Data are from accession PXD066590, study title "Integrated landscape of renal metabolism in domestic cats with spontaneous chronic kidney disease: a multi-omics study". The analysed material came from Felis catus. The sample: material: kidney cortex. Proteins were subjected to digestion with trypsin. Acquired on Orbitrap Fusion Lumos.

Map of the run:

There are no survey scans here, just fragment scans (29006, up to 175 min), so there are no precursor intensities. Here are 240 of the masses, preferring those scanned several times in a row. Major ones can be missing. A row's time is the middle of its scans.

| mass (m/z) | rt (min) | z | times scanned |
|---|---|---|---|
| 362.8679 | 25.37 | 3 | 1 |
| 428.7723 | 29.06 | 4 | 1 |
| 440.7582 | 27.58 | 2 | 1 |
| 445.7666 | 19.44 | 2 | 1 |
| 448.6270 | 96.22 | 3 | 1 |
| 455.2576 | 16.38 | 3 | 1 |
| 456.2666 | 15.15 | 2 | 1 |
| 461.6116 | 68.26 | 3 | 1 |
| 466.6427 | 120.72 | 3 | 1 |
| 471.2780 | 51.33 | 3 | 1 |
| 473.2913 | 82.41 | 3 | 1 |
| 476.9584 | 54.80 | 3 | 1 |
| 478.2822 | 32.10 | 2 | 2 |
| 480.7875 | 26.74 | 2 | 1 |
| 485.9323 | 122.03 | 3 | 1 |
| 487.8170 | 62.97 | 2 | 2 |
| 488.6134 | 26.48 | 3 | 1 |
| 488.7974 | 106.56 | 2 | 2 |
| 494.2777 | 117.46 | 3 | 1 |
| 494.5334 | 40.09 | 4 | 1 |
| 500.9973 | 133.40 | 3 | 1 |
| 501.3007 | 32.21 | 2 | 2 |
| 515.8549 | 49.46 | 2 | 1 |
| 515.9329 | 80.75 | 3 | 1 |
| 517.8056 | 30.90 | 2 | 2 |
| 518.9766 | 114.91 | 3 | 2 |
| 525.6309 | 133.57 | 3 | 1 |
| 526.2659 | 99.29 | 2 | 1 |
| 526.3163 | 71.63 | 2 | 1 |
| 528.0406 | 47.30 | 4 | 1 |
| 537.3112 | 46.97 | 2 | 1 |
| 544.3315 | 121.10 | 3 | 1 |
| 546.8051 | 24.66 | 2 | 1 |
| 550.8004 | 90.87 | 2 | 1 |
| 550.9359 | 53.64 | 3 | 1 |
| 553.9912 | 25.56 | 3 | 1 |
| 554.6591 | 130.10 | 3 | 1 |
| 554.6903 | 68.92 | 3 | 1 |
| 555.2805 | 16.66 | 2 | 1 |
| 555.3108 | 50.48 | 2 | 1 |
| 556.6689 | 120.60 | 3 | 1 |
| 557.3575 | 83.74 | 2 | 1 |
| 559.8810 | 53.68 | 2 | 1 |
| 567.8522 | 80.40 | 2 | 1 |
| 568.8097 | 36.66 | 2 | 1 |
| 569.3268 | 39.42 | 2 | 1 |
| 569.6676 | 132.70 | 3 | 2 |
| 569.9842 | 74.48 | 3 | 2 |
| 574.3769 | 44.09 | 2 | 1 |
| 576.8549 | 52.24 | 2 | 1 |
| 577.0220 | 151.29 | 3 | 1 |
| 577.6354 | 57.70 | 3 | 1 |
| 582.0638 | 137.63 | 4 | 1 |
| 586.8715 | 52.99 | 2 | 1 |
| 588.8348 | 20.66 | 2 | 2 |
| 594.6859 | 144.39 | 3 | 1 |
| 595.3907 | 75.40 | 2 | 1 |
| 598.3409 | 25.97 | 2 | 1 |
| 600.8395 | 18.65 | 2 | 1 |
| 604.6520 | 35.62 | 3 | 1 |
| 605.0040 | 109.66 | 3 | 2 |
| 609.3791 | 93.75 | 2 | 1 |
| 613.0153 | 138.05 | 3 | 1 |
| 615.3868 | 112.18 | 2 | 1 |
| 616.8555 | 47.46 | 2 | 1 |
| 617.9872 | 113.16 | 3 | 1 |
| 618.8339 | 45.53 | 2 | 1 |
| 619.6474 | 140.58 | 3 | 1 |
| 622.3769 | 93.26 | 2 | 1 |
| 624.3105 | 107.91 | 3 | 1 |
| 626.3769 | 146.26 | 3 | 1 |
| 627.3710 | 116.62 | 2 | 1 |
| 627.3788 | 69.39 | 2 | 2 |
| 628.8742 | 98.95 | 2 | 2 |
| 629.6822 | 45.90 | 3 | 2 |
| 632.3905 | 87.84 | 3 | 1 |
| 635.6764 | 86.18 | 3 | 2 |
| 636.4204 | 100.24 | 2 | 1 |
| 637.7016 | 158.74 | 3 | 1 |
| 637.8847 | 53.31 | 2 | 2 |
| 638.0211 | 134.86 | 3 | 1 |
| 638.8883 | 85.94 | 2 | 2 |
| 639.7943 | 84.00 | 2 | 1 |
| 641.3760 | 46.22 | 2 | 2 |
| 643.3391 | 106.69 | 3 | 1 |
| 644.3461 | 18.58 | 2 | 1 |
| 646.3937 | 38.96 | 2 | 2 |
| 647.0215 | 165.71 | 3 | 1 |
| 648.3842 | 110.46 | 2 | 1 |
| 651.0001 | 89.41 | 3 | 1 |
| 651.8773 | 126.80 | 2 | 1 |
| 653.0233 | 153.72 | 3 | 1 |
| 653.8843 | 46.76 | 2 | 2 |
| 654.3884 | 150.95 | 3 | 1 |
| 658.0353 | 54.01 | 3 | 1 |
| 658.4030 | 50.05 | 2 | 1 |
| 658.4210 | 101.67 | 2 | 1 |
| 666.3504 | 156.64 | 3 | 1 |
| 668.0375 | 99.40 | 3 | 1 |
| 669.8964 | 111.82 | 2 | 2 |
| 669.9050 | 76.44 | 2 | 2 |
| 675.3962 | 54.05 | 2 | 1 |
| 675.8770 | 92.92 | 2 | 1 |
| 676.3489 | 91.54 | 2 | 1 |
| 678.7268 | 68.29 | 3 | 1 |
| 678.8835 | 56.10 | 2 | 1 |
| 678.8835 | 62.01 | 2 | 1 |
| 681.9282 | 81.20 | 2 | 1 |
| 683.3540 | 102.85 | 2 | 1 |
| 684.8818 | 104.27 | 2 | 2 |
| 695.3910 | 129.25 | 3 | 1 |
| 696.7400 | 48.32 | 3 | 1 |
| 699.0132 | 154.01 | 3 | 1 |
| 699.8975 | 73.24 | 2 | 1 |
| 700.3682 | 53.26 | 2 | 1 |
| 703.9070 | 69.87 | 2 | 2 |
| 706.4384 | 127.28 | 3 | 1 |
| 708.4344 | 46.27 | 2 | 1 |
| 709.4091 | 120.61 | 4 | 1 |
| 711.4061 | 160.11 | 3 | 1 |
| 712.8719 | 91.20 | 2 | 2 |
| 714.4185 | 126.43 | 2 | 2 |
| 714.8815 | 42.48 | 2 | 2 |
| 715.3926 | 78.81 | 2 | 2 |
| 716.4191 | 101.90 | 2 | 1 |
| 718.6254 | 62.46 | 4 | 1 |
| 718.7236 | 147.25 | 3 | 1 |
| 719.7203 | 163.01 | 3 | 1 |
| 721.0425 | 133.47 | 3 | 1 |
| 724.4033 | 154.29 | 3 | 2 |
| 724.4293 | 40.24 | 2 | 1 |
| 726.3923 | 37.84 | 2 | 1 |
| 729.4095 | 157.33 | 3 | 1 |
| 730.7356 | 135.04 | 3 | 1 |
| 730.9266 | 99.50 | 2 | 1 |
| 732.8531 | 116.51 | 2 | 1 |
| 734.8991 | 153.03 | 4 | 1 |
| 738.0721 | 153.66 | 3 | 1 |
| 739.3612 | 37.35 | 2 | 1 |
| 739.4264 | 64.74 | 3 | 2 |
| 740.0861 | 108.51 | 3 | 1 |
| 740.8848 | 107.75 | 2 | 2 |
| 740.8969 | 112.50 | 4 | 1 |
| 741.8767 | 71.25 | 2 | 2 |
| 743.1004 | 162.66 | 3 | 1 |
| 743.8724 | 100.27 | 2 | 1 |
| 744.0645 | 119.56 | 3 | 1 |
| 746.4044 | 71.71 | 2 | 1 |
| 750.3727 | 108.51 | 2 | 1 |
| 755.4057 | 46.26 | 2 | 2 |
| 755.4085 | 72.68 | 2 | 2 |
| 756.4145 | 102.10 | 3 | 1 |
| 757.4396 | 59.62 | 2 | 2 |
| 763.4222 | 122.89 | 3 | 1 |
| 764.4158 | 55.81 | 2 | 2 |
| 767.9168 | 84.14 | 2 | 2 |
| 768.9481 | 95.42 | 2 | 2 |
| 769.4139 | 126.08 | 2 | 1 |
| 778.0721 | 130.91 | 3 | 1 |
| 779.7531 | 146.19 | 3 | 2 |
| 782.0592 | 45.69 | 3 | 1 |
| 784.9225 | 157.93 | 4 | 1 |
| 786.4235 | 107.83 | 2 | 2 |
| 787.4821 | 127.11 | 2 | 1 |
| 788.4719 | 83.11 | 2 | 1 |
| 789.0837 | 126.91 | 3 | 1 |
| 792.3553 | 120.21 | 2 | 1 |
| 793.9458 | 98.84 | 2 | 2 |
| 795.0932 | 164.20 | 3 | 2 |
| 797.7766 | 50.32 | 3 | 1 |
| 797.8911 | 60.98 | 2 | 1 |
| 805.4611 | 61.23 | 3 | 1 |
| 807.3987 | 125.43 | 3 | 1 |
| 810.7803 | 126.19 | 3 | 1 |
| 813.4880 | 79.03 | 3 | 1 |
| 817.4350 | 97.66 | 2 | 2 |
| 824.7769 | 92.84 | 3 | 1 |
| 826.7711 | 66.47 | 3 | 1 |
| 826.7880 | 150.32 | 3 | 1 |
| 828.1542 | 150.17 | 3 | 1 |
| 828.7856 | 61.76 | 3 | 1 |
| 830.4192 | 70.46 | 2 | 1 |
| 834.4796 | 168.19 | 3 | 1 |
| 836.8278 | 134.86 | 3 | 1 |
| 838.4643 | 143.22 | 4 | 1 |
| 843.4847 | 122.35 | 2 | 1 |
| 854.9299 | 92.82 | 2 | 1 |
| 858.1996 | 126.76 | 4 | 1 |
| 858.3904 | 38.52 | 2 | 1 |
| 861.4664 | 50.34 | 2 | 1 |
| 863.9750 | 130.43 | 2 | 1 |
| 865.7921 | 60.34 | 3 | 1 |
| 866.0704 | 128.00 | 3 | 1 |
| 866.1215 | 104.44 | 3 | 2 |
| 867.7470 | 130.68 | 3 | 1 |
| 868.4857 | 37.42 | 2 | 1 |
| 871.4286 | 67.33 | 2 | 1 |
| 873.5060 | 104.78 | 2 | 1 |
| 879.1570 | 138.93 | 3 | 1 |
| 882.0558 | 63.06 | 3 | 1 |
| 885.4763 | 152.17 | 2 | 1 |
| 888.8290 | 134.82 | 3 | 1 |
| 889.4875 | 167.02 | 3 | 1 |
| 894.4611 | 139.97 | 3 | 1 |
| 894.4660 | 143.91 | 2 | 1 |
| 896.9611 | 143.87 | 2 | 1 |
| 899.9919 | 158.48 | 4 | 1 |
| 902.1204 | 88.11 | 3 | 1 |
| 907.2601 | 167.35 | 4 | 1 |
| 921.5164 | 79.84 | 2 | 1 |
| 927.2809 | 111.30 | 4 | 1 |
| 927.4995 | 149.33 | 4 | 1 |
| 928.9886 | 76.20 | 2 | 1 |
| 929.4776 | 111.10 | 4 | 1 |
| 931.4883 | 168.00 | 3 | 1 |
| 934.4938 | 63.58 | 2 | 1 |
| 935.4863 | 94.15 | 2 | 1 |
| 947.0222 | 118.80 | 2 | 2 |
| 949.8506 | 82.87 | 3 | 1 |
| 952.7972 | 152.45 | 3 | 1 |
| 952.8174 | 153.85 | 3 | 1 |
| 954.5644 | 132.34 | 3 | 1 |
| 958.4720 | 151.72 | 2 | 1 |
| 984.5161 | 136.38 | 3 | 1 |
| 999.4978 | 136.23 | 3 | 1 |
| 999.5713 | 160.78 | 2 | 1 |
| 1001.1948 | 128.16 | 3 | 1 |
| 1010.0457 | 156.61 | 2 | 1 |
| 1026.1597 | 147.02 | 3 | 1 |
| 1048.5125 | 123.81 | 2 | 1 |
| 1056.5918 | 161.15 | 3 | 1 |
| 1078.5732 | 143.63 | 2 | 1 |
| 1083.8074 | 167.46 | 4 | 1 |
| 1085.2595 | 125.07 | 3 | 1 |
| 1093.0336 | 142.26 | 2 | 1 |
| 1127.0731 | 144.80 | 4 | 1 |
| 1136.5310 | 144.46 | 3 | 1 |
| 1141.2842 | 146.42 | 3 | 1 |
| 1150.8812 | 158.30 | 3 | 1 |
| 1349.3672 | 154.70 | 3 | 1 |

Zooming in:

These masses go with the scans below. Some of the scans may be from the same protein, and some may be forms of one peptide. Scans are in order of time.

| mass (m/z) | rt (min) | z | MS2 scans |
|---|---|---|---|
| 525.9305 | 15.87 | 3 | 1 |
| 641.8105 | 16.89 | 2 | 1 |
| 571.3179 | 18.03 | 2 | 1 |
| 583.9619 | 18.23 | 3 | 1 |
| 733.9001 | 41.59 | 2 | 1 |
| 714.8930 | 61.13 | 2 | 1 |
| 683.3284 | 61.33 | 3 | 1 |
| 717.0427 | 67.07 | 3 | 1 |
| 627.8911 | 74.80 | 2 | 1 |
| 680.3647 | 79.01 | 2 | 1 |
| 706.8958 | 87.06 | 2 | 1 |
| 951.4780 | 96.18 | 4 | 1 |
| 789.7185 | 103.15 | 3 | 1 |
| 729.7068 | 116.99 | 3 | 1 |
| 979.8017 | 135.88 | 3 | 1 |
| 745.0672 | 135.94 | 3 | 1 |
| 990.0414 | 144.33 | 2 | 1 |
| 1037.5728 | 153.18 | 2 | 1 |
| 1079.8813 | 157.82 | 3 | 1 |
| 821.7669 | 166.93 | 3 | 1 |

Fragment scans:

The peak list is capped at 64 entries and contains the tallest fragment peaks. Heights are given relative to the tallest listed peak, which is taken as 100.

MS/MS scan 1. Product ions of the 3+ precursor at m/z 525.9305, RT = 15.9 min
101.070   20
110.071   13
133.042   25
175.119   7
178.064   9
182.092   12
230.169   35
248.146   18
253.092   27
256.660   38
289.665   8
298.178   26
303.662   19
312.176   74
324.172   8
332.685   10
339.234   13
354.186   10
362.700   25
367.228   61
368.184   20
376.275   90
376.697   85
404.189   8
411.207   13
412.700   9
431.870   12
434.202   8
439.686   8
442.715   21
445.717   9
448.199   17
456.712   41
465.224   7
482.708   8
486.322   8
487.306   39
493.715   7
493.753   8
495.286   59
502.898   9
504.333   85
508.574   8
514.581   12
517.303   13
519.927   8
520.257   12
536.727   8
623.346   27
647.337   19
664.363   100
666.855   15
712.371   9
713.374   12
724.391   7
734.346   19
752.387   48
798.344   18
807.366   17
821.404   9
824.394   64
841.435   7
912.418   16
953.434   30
What each peak is:
664.363: y3
376.275: y1
504.333: y2
376.697: b4++
312.176: b3++
824.394: y4
367.228: b1
495.286: b2
752.387: b4
456.712: b5++
487.306: y2-NH3
230.169: intact tag
953.434: y5
623.346: b3
133.042: C(cam) immonium
101.070: Q immonium
368.184: b4-NH3++
647.337: y3-NH3
303.662: b3-NH3++
248.146: b2++
448.199: b5-NH3++
807.366: y4-NH3
912.418: b5
339.234: a1
110.071: H immonium
520.257: precursor-NH3+++
332.685: y3++
412.700: y4++
324.172: y3-NH3++
519.927: precursor-H2O+++
486.322: y2-H2O
536.727: b6++
404.189: y4-NH3++
724.391: a4
Potential peptides:
#1 [TMT6plex]-HQQEC[Carbamidomethyl]C[Carbamidomethyl]QK[TMT6plex], 0.99
Source protein: Sorting nexin 5 (SNX5, A0ABI7VXB1)

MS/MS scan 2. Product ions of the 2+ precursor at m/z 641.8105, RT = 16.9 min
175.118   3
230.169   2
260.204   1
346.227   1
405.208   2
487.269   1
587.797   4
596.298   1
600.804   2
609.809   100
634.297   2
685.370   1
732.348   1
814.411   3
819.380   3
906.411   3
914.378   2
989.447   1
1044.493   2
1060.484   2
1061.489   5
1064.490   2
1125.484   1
What each peak is:
609.809: precursor-CH4SO++
175.118: y1
819.380: y7
906.411: y8
814.411: b6-CH4SO
1044.493: b8-CH4SO
405.208: y3
230.169: intact tag
732.348: y6
487.269: b3-CH4SO
685.370: b5-CH4SO
Potential peptides:
#1 [TMT6plex]-M[Oxidation]SSPTETER, 0.90
Source protein: Protein S100 (S100A11, A0ABI7ZF55)

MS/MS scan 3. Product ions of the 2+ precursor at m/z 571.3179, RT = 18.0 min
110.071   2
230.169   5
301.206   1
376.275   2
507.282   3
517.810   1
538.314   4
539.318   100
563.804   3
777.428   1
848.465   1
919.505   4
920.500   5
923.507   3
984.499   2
What each peak is:
539.318: precursor-CH4SO++
230.169: intact tag
376.275: y1
777.428: y6-CH4SO
301.206: b1
Potential peptides:
#1 [TMT6plex]-AGSSSM[Oxidation]K[TMT6plex], 0.90
Source protein: Sorting nexin (SNX9, A0ABI7XMS9)

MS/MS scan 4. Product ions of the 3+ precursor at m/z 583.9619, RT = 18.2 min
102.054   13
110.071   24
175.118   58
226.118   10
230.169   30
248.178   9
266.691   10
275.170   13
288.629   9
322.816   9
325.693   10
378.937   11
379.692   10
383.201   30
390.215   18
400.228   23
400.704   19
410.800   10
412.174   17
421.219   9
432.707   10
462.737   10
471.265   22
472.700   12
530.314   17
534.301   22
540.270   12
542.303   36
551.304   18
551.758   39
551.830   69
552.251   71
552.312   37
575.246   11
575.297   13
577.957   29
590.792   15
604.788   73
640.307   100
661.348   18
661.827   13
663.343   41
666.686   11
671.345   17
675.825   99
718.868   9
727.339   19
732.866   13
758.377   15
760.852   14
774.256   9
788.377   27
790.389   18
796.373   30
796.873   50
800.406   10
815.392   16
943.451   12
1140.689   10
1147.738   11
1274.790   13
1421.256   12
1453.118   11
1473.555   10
What each peak is:
640.307: b9++
675.825: b10++
604.788: b8++
175.118: y1
542.303: y5
230.169: intact tag
383.201: y3-NH3
577.957: precursor-H2O+++
788.377: b12++
400.228: y3
471.265: y4
790.389: b4-NH3
661.348: b3-NH3
671.345: y6
815.392: y8
758.377: y7
275.170: b2++
102.054: E immonium
943.451: y9
540.270: b7++
379.692: y7++
226.118: int. PQ
Potential peptides:
#1 [TMT6plex]-YREEQGSEAAPQR, 0.99
Source protein: Drebrin like (A0ABI7X5Z9)

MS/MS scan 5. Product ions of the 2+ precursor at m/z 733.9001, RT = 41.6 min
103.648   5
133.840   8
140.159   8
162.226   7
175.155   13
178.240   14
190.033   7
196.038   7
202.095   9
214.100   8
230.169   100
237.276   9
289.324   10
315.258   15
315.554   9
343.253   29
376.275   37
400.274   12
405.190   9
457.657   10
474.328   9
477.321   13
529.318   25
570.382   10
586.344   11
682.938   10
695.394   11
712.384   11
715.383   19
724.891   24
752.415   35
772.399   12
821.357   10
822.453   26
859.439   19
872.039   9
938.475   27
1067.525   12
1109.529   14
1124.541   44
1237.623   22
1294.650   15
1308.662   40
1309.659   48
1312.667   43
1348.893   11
What each peak is:
230.169: intact tag
1124.541: y9
376.275: y1
752.415: y5
343.253: b1
938.475: y7
529.318: b3
724.891: precursor-H2O++
715.383: b5
859.439: b7
315.258: a1
477.321: y2
1067.525: y8
772.399: b6
400.274: b2
695.394: y4
586.344: b4
Potential peptides:
#1 [TMT6plex]-LGEGEGSMTK[TMT6plex], 0.99
Source protein: Sorting nexin 5 (SNX5, A0ABI7VXB1)

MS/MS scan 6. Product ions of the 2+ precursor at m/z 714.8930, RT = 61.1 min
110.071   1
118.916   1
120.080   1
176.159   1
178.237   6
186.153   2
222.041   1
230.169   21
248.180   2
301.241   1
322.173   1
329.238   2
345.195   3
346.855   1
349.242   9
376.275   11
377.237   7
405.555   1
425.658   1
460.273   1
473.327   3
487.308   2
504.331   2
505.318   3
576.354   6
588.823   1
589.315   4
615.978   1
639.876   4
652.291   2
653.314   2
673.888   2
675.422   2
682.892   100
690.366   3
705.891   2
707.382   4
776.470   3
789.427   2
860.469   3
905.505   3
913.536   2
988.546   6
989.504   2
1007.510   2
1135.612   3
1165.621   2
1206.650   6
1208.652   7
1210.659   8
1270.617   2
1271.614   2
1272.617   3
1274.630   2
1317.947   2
What each peak is:
682.892: precursor-CH4SO++
230.169: intact tag
376.275: y1
349.242: a1
377.237: b1
576.354: y3
988.546: y7-CH4SO
589.315: b3-CH4SO
776.470: y5
905.505: y6
860.469: b6-CH4SO
505.318: y2
690.366: b4-CH4SO
789.427: b5-CH4SO
989.504: b7-CH4SO
675.422: y4
653.314: b3
705.891: precursor-H2O++
487.308: y2-H2O
460.273: b2-CH4SO
120.080: F immonium
Potential peptides:
#1 [TMT6plex]-FM[Oxidation]ETVAEK[TMT6plex], 0.99
Source protein: Clusterin (CLU, A0ABI7ZKA1)

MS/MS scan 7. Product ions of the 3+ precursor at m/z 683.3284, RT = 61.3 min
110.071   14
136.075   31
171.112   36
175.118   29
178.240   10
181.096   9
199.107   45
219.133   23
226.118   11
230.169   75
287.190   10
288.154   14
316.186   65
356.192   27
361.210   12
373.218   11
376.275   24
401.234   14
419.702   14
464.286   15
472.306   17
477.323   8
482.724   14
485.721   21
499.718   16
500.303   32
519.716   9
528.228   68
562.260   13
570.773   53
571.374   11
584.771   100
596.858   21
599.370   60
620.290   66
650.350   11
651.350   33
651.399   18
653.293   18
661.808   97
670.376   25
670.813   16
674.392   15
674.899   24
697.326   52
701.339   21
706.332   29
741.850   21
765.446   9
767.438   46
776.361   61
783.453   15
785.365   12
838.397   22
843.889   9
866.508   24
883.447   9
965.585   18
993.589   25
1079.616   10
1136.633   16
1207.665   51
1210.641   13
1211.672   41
What each peak is:
584.771: b8++
661.808: b10-H2O++
230.169: intact tag
528.228: b7++
620.290: b9++
316.186: y3
776.361: b13-H2O++
697.326: b11-H2O++
199.107: int. PT
171.112: int. GI
136.075: Y immonium
706.332: b11++
219.133: y2
838.397: b5
701.339: b4
741.850: b12++
670.813: b10++
499.718: b6++
110.071: H immonium
419.702: b5++
785.365: b13++
519.716: b7-NH3++
181.096: int. PT-H2O
Potential peptides:
#1 [TMT6plex]-DQNNHC[Carbamidomethyl]GIATAASYPTV, 0.99
Source protein: Cathepsin L1 (LOC101086605, A0ABI7WP54)

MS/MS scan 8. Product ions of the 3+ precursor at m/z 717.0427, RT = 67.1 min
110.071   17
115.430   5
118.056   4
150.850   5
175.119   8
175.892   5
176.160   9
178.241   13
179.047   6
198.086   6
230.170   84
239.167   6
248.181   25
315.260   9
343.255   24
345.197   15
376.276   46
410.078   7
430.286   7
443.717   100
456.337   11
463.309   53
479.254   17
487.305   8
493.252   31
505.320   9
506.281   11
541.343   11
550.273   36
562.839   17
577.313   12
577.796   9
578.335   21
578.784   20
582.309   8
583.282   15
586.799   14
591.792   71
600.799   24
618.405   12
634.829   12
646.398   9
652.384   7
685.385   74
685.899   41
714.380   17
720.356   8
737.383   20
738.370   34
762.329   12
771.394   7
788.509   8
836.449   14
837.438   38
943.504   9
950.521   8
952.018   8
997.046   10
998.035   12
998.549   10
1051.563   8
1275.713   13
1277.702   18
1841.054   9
What each peak is:
443.717: b6++
230.170: intact tag
591.792: b9-H2O++
463.309: y2
376.276: y1
550.273: b8++
493.252: b7++
600.799: b9++
737.383: y4
714.380: b4
110.071: H immonium
836.449: y5
577.313: b3
506.281: b2
720.356: y4-NH3
771.394: b5
Potential peptides:
#1 [TMT6plex]-FEAHGDVNTIVC[Carbamidomethyl]NSK[TMT6plex], 0.99
Source protein: Galectin (LGALS1, A0ABI8A288)

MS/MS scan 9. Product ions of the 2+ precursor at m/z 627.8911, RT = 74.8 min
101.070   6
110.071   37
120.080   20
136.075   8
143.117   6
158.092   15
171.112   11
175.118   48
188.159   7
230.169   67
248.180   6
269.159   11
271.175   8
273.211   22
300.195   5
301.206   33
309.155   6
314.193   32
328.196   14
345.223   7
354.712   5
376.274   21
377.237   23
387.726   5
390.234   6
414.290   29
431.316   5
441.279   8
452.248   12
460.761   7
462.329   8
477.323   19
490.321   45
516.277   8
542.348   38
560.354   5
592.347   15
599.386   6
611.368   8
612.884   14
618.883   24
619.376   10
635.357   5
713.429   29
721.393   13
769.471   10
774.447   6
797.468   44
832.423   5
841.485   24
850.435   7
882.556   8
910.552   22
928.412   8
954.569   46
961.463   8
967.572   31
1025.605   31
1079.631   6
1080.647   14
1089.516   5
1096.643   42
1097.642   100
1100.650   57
What each peak is:
230.169: intact tag
175.118: y1
954.569: y9
797.468: b6
542.348: b3
301.206: b1
967.572: b8
414.290: b2
713.429: y7
618.883: precursor-H2O++
841.485: y8
910.552: b7
273.211: a1
158.092: y1-NH3
328.196: y3-NH3
1080.647: b9
619.376: precursor-NH3++
769.471: a6
271.175: y2-NH3
882.556: a7
611.368: b4-H2O
441.279: y4-NH3
345.223: y3
101.070: Q immonium
Potential peptides:
#1 [TMT6plex]-ALQSPALGLR, 0.99
Source protein: IQ motif containing GTPase activating protein 1 (IQGAP1, A0ABI7Y4J9)

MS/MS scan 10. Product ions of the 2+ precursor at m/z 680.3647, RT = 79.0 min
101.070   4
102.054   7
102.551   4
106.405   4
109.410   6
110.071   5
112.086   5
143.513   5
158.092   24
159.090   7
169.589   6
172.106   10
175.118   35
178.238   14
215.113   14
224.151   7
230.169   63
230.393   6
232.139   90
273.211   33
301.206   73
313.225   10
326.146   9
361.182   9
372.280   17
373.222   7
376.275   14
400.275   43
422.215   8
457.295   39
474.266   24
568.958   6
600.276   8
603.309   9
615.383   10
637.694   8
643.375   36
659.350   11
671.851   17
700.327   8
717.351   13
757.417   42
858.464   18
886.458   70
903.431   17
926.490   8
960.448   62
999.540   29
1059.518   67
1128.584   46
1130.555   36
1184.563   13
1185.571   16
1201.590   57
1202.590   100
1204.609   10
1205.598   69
What each peak is:
232.139: y2
301.206: b1
886.458: b6
1059.518: y9
230.169: intact tag
960.448: y8
1128.584: b8
400.275: b2
757.417: b5
457.295: b3
643.375: b4
175.118: y1
273.211: a1
999.540: b7
474.266: y4
158.092: y1-NH3
858.464: a6
372.280: a2
903.431: y7
671.851: precursor-NH3++
215.113: y2-NH3
717.351: y6
615.383: a4
361.182: y3
603.309: y5
700.327: y6-NH3
159.090: W immonium
102.054: E immonium
112.086: R-NH3 immonium
Potential peptides:
#1 [TMT6plex]-AVGWNELEGR, 0.99
Source protein: Pterin-4-alpha-carbinolamine dehydratase (RAB7A, A0ABI7XPK8)

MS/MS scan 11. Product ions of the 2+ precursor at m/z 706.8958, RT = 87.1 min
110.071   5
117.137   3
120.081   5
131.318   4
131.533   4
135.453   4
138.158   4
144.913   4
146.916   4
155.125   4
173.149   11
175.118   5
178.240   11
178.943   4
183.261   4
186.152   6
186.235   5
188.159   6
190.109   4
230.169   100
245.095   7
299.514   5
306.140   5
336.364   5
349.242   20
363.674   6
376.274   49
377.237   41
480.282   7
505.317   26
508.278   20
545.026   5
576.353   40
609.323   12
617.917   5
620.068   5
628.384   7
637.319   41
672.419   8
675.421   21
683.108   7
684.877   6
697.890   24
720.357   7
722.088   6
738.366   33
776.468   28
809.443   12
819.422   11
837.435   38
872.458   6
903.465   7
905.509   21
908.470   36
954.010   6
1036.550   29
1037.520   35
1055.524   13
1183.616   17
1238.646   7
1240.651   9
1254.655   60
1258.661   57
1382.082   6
Compared with scan 6, this peptide measures about 15.99 Da lighter. Recurring here: scan 6's b1, y1, y2, y3, y4, y5 and y6. Shifted by that mass: scan 6's b3 to 637.319.
What each peak is:
230.169: intact tag
376.274: y1
377.237: b1
637.319: b3
576.353: y3
837.435: b5
908.470: b6
1037.520: b7
738.366: b4
1036.550: y7
776.468: y5
505.317: y2
697.890: precursor-H2O++
675.421: y4
905.509: y6
508.278: b2
349.242: a1
609.323: a3
809.443: a5
819.422: b5-H2O
480.282: a2
720.357: b4-H2O
120.081: F immonium
Potential peptides:
#1 [TMT6plex]-FMETVAEK[TMT6plex], 0.99
Source protein: Clusterin (CLU, A0ABI7ZKA1)

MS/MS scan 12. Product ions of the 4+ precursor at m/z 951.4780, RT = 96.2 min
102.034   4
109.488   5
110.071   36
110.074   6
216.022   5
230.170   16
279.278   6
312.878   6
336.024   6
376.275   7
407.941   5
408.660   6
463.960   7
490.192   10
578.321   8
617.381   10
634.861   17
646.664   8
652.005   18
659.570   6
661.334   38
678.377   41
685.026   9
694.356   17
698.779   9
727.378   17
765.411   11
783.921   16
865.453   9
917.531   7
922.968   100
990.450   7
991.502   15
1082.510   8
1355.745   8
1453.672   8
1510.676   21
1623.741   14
What each peak is:
922.968: b15++
678.377: b11++
661.334: b16+++
110.071: H immonium
1510.676: y15
694.356: b17+++
727.378: b18+++
634.861: b10++
783.921: b13++
230.170: intact tag
991.502: b16++
765.411: y7
490.192: int. PNYD
865.453: b14++
578.321: b9++
1355.745: b11
1082.510: y10
Potential peptides:
#1 [TMT6plex]-TERPVNSAALSPNYDHVVLGGGQEAMDVTTTSTR, 0.90
Source protein: Eukaryotic translation initiation factor 3 subunit I (EIF3I, A0ABI8ALP4)

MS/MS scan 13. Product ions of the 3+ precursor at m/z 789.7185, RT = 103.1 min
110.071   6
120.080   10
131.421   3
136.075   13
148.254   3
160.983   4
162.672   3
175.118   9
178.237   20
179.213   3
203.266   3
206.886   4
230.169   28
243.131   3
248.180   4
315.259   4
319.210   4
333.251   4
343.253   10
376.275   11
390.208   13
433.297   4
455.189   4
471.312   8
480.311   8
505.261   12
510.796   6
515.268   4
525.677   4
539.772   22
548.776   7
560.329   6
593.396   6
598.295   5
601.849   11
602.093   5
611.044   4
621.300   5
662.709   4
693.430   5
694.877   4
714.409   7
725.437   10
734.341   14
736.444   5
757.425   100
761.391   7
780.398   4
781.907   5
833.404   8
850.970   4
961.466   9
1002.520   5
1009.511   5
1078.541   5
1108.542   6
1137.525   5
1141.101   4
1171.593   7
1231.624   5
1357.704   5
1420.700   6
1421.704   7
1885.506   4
What each peak is:
230.169: intact tag
539.772: b8-H2O++
734.341: y7
390.208: y4
136.075: Y immonium
505.261: b7++
120.080: F immonium
343.253: b1
961.466: y9
175.118: y1
480.311: b2
833.404: y8
548.776: b8++
110.071: H immonium
1108.542: y10
593.396: b3
1009.511: b7
621.300: b9-H2O++
1078.541: b8-H2O
315.259: a1
455.189: int. GSYF
Potential peptides:
#1 [TMT6plex]-IHIEDDGSYFQVTQDGGTR, 0.99
Source protein: Iron hydrogenase small subunit domain-containing protein (CIAO3, A0ABI7WK47)

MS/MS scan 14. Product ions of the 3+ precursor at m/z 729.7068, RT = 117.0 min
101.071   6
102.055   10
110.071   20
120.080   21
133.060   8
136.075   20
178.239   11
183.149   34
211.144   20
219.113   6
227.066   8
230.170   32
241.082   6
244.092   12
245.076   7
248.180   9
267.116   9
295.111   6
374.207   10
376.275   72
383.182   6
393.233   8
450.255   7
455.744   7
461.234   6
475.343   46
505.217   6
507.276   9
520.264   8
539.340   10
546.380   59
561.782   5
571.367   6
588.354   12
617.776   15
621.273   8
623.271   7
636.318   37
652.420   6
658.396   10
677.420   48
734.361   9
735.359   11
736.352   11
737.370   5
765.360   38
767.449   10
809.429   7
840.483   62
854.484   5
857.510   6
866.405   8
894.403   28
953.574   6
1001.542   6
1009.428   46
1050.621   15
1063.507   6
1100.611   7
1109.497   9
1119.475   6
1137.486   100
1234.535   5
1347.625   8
What each peak is:
1137.486: b8
376.275: y1
840.483: y5
546.380: y3
677.420: y4
1009.428: b7
475.343: y2
765.360: b5
636.318: b4
183.149: int. PI-CO
230.170: intact tag
894.403: b6
211.144: int. PI
136.075: Y immonium
1050.621: y7
244.092: int. DQ
374.207: int. PIY
102.055: E immonium
267.116: int. YM-CO
1109.497: a8
507.276: b3
393.233: b1
866.405: a6
1347.625: b10
227.066: int. ED-H2O
450.255: b2
245.076: int. ED
953.574: y6
1119.475: b8-H2O
101.071: Q immonium
295.111: int. YM
1234.535: b9
737.370: a5
Potential peptides:
#1 [TMT6plex]-YGGEEEDQPIYMAVK[TMT6plex], 0.99
Source protein: Cytochrome b5 heme-binding domain-containing protein (NENF, A0ABI7W6X1)

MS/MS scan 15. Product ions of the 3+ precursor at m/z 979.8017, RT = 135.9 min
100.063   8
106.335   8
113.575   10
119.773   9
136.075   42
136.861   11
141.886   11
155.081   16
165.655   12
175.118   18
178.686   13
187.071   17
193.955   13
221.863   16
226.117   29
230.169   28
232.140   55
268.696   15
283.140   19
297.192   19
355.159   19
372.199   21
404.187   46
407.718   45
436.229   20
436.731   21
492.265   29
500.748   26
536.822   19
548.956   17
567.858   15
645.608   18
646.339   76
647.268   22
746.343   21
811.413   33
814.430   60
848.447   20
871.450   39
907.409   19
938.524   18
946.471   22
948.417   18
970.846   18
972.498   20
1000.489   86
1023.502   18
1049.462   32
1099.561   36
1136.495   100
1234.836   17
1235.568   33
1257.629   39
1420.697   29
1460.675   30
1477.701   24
What each peak is:
1136.495: y11
1000.489: b8
646.339: b4
814.430: b6
232.140: y2
404.187: y4
136.075: Y immonium
1257.629: b11
871.450: b7
1099.561: b9
1235.568: y12
1049.462: y10
1460.675: y15
492.265: b2
226.117: int. GPA
1420.697: b12
230.169: intact tag
1477.701: b13
647.268: y6
746.343: y7
972.498: a8
283.140: int. GPAG
355.159: int. PAGE
175.118: y1
948.417: y9
187.071: int. GE
155.081: int. PG
Potential peptides:
#1 [TMT6plex]-DFPGPAGEVSAYGPGAVSTAMVQDGDGR, 0.99
Source protein: FERM domain-containing protein (EPB41L2, A0ABI7X4X9)

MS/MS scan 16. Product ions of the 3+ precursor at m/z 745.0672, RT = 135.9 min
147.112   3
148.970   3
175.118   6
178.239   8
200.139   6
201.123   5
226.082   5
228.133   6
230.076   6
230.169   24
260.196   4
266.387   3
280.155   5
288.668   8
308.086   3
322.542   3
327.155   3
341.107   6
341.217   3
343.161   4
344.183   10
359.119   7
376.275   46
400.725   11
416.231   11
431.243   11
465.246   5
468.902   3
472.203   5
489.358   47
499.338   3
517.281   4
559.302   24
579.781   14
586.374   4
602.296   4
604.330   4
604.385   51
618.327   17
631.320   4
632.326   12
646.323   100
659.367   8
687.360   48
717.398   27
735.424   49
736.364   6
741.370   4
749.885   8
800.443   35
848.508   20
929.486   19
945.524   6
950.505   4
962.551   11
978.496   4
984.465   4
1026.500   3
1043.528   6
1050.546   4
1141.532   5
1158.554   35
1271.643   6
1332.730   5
What each peak is:
604.385: y3
735.424: y4
687.360: b4
489.358: y2
376.275: y1
1158.554: b8
800.443: b5
559.302: b3
230.169: intact tag
848.508: y5
929.486: b6
431.243: b2
962.551: y6
659.367: a4
359.119: int. END
1043.528: b7
1271.643: b9
228.133: int. LN
341.107: int. END-H2O
200.139: int. LN-CO
945.524: y6-NH3
230.076: int. ND
1141.532: b8-NH3
472.203: int. LEND
586.374: y3-H2O
343.161: int. NDL
1026.500: b7-NH3
341.217: int. LNL
Potential peptides:
#1 [TMT6plex]-SNQQLENDLNLMDIK[TMT6plex], 0.99
Source protein: IQ motif containing GTPase activating protein 1 (IQGAP1, A0ABI7Y4J9)

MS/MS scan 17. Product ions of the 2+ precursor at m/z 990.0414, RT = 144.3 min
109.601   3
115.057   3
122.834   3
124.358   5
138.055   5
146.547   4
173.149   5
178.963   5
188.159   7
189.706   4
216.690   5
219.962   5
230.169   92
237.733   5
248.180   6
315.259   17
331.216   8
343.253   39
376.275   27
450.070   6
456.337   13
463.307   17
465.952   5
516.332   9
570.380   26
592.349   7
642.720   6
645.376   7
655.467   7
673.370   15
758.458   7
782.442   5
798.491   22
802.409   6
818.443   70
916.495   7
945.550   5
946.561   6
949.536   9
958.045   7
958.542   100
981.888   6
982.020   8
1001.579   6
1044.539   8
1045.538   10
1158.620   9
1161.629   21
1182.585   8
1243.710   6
What each peak is:
230.169: intact tag
818.443: y5
343.253: b1
376.275: y1
570.380: b3
798.491: b5
1161.629: b8
463.307: y2
315.259: a1
456.337: b2
592.349: y3
946.561: b6 iso1
945.550: b6
Potential peptides:
#1 [TMT6plex]-LINIDFTDPEESK[TMT6plex], 0.99
Source protein: Prolyl endopeptidase (PREP, A0ABI7VVV1)

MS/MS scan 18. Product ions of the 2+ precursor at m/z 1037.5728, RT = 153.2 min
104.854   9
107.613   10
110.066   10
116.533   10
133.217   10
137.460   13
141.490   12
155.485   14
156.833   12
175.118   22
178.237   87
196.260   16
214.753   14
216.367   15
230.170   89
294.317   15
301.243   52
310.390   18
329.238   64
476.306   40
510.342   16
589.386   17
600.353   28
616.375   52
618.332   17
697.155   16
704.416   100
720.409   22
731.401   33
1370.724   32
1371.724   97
What each peak is:
704.416: b4
230.170: intact tag
329.238: b1
301.243: a1
616.375: y6
476.306: b2
731.401: y7
1370.724: y13
175.118: y1
589.386: b3
Potential peptides:
#1 [TMT6plex]-VFLDPNILSDDGTVALR, 0.90
Source protein: Prolyl endopeptidase (PREP, A0ABI7VVV1)

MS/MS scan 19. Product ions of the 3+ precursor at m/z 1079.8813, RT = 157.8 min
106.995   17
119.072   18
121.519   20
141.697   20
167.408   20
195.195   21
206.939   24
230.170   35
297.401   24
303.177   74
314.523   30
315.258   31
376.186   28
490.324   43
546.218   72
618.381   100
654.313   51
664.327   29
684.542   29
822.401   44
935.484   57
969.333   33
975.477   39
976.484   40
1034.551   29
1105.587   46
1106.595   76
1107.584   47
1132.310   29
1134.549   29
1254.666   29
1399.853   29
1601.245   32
What each peak is:
303.177: y2
546.218: int. PDAFD
935.484: b6
654.313: b3
1105.587: b8
822.401: b5
976.484: y9 iso1
975.477: y9
230.170: intact tag
1034.551: b7
376.186: int. FDI
Potential peptides:
#1 [TMT6plex]-YM[Oxidation]NPAIVAPDAFDIIDLSAGGQLTTDQR, 0.90
Source protein: IQ motif containing GTPase activating protein 1 (IQGAP1, A0ABI7Y4J9)

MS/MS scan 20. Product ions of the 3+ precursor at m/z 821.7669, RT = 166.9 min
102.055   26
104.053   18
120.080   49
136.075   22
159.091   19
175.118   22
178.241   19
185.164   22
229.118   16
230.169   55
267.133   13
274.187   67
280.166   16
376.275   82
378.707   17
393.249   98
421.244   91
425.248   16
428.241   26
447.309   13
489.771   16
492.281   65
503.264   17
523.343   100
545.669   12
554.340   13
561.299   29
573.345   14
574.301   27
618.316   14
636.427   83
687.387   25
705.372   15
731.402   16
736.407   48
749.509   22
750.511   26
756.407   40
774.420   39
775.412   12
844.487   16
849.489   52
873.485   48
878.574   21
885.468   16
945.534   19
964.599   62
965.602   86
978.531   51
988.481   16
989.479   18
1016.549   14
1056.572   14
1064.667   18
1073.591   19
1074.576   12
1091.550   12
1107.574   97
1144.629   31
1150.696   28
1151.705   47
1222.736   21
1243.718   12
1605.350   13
What each peak is:
274.187: y2
230.169: intact tag
873.485: b7
756.407: b6-H2O
774.420: b6
1144.629: y10
574.301: b4
102.055: E immonium
687.387: b5
175.118: y1
1073.591: y9
945.534: y8
104.053: M immonium
503.264: b3
844.487: y7
731.402: y6
618.316: y5
1056.572: y9-NH3
1091.550: b9
Potential peptides:
#1 [TMT6plex]-TGDAISVMSEVAQTLLTQDVR, 0.99
Source protein: 1-acyl-sn-glycerol-3-phosphate acyltransferase (AGPAT1, A0ABI8A7E2)

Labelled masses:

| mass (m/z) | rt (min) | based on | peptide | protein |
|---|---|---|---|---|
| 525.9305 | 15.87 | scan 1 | [TMT6plex]-HQQEC[Carbamidomethyl]C[Carbamidomethyl]QK[TMT6plex] | SNX5 |
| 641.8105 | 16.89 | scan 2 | [TMT6plex]-M[Oxidation]SSPTETER | S100A11 |
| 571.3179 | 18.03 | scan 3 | [TMT6plex]-AGSSSM[Oxidation]K[TMT6plex] | SNX9 |
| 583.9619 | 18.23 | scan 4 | [TMT6plex]-YREEQGSEAAPQR | Drebrin like (A0ABI7X5Z9) |
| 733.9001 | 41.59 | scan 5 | [TMT6plex]-LGEGEGSMTK[TMT6plex] | SNX5 |
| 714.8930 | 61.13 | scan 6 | [TMT6plex]-FM[Oxidation]ETVAEK[TMT6plex] | CLU |
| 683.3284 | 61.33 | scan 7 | [TMT6plex]-DQNNHC[Carbamidomethyl]GIATAASYPTV | Cathepsin L1 (A0ABI7WP54) |
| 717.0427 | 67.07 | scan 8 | [TMT6plex]-FEAHGDVNTIVC[Carbamidomethyl]NSK[TMT6plex] | LGALS1 |
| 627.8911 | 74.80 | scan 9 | [TMT6plex]-ALQSPALGLR | IQGAP1 |
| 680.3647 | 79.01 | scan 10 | [TMT6plex]-AVGWNELEGR | RAB7A |
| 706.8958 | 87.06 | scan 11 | [TMT6plex]-FMETVAEK[TMT6plex] | CLU |
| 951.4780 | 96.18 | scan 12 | [TMT6plex]-TERPVNSAALSPNYDHVVLGGGQEAMDVTTTSTR | EIF3I |
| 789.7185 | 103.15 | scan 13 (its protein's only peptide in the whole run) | [TMT6plex]-IHIEDDGSYFQVTQDGGTR | CIAO3 (rests on one peptide) |
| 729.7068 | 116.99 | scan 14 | [TMT6plex]-YGGEEEDQPIYMAVK[TMT6plex] | NENF |
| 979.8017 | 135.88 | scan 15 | [TMT6plex]-DFPGPAGEVSAYGPGAVSTAMVQDGDGR | EPB41L2 |
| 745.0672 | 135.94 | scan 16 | [TMT6plex]-SNQQLENDLNLMDIK[TMT6plex] | IQGAP1 |
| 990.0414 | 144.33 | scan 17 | [TMT6plex]-LINIDFTDPEESK[TMT6plex] | PREP |
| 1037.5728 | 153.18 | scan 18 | [TMT6plex]-VFLDPNILSDDGTVALR | PREP |
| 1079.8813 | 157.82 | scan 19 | [TMT6plex]-YM[Oxidation]NPAIVAPDAFDIIDLSAGGQLTTDQR | IQGAP1 |
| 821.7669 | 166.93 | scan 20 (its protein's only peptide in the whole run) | [TMT6plex]-TGDAISVMSEVAQTLLTQDVR | AGPAT1 (rests on one peptide) |

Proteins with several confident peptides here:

- Scans 1 and 5: 2 peptides of Sorting nexin 5 (SNX5, A0ABI7VXB1). These scans cover residues 235-244 and 468-475 of its 530 residues.
- Scans 9, 16 and 19: 3 peptides of IQ motif containing GTPase activating protein 1 (IQGAP1, A0ABI7Y4J9). These scans cover residues 327-336, 902-916 and 1195-1222 of its 1657 residues.
- Scans 17 and 18: 2 peptides of Prolyl endopeptidase (PREP, A0ABI7VVV1). These scans cover residues 112-128 and 313-325 of its 710 residues.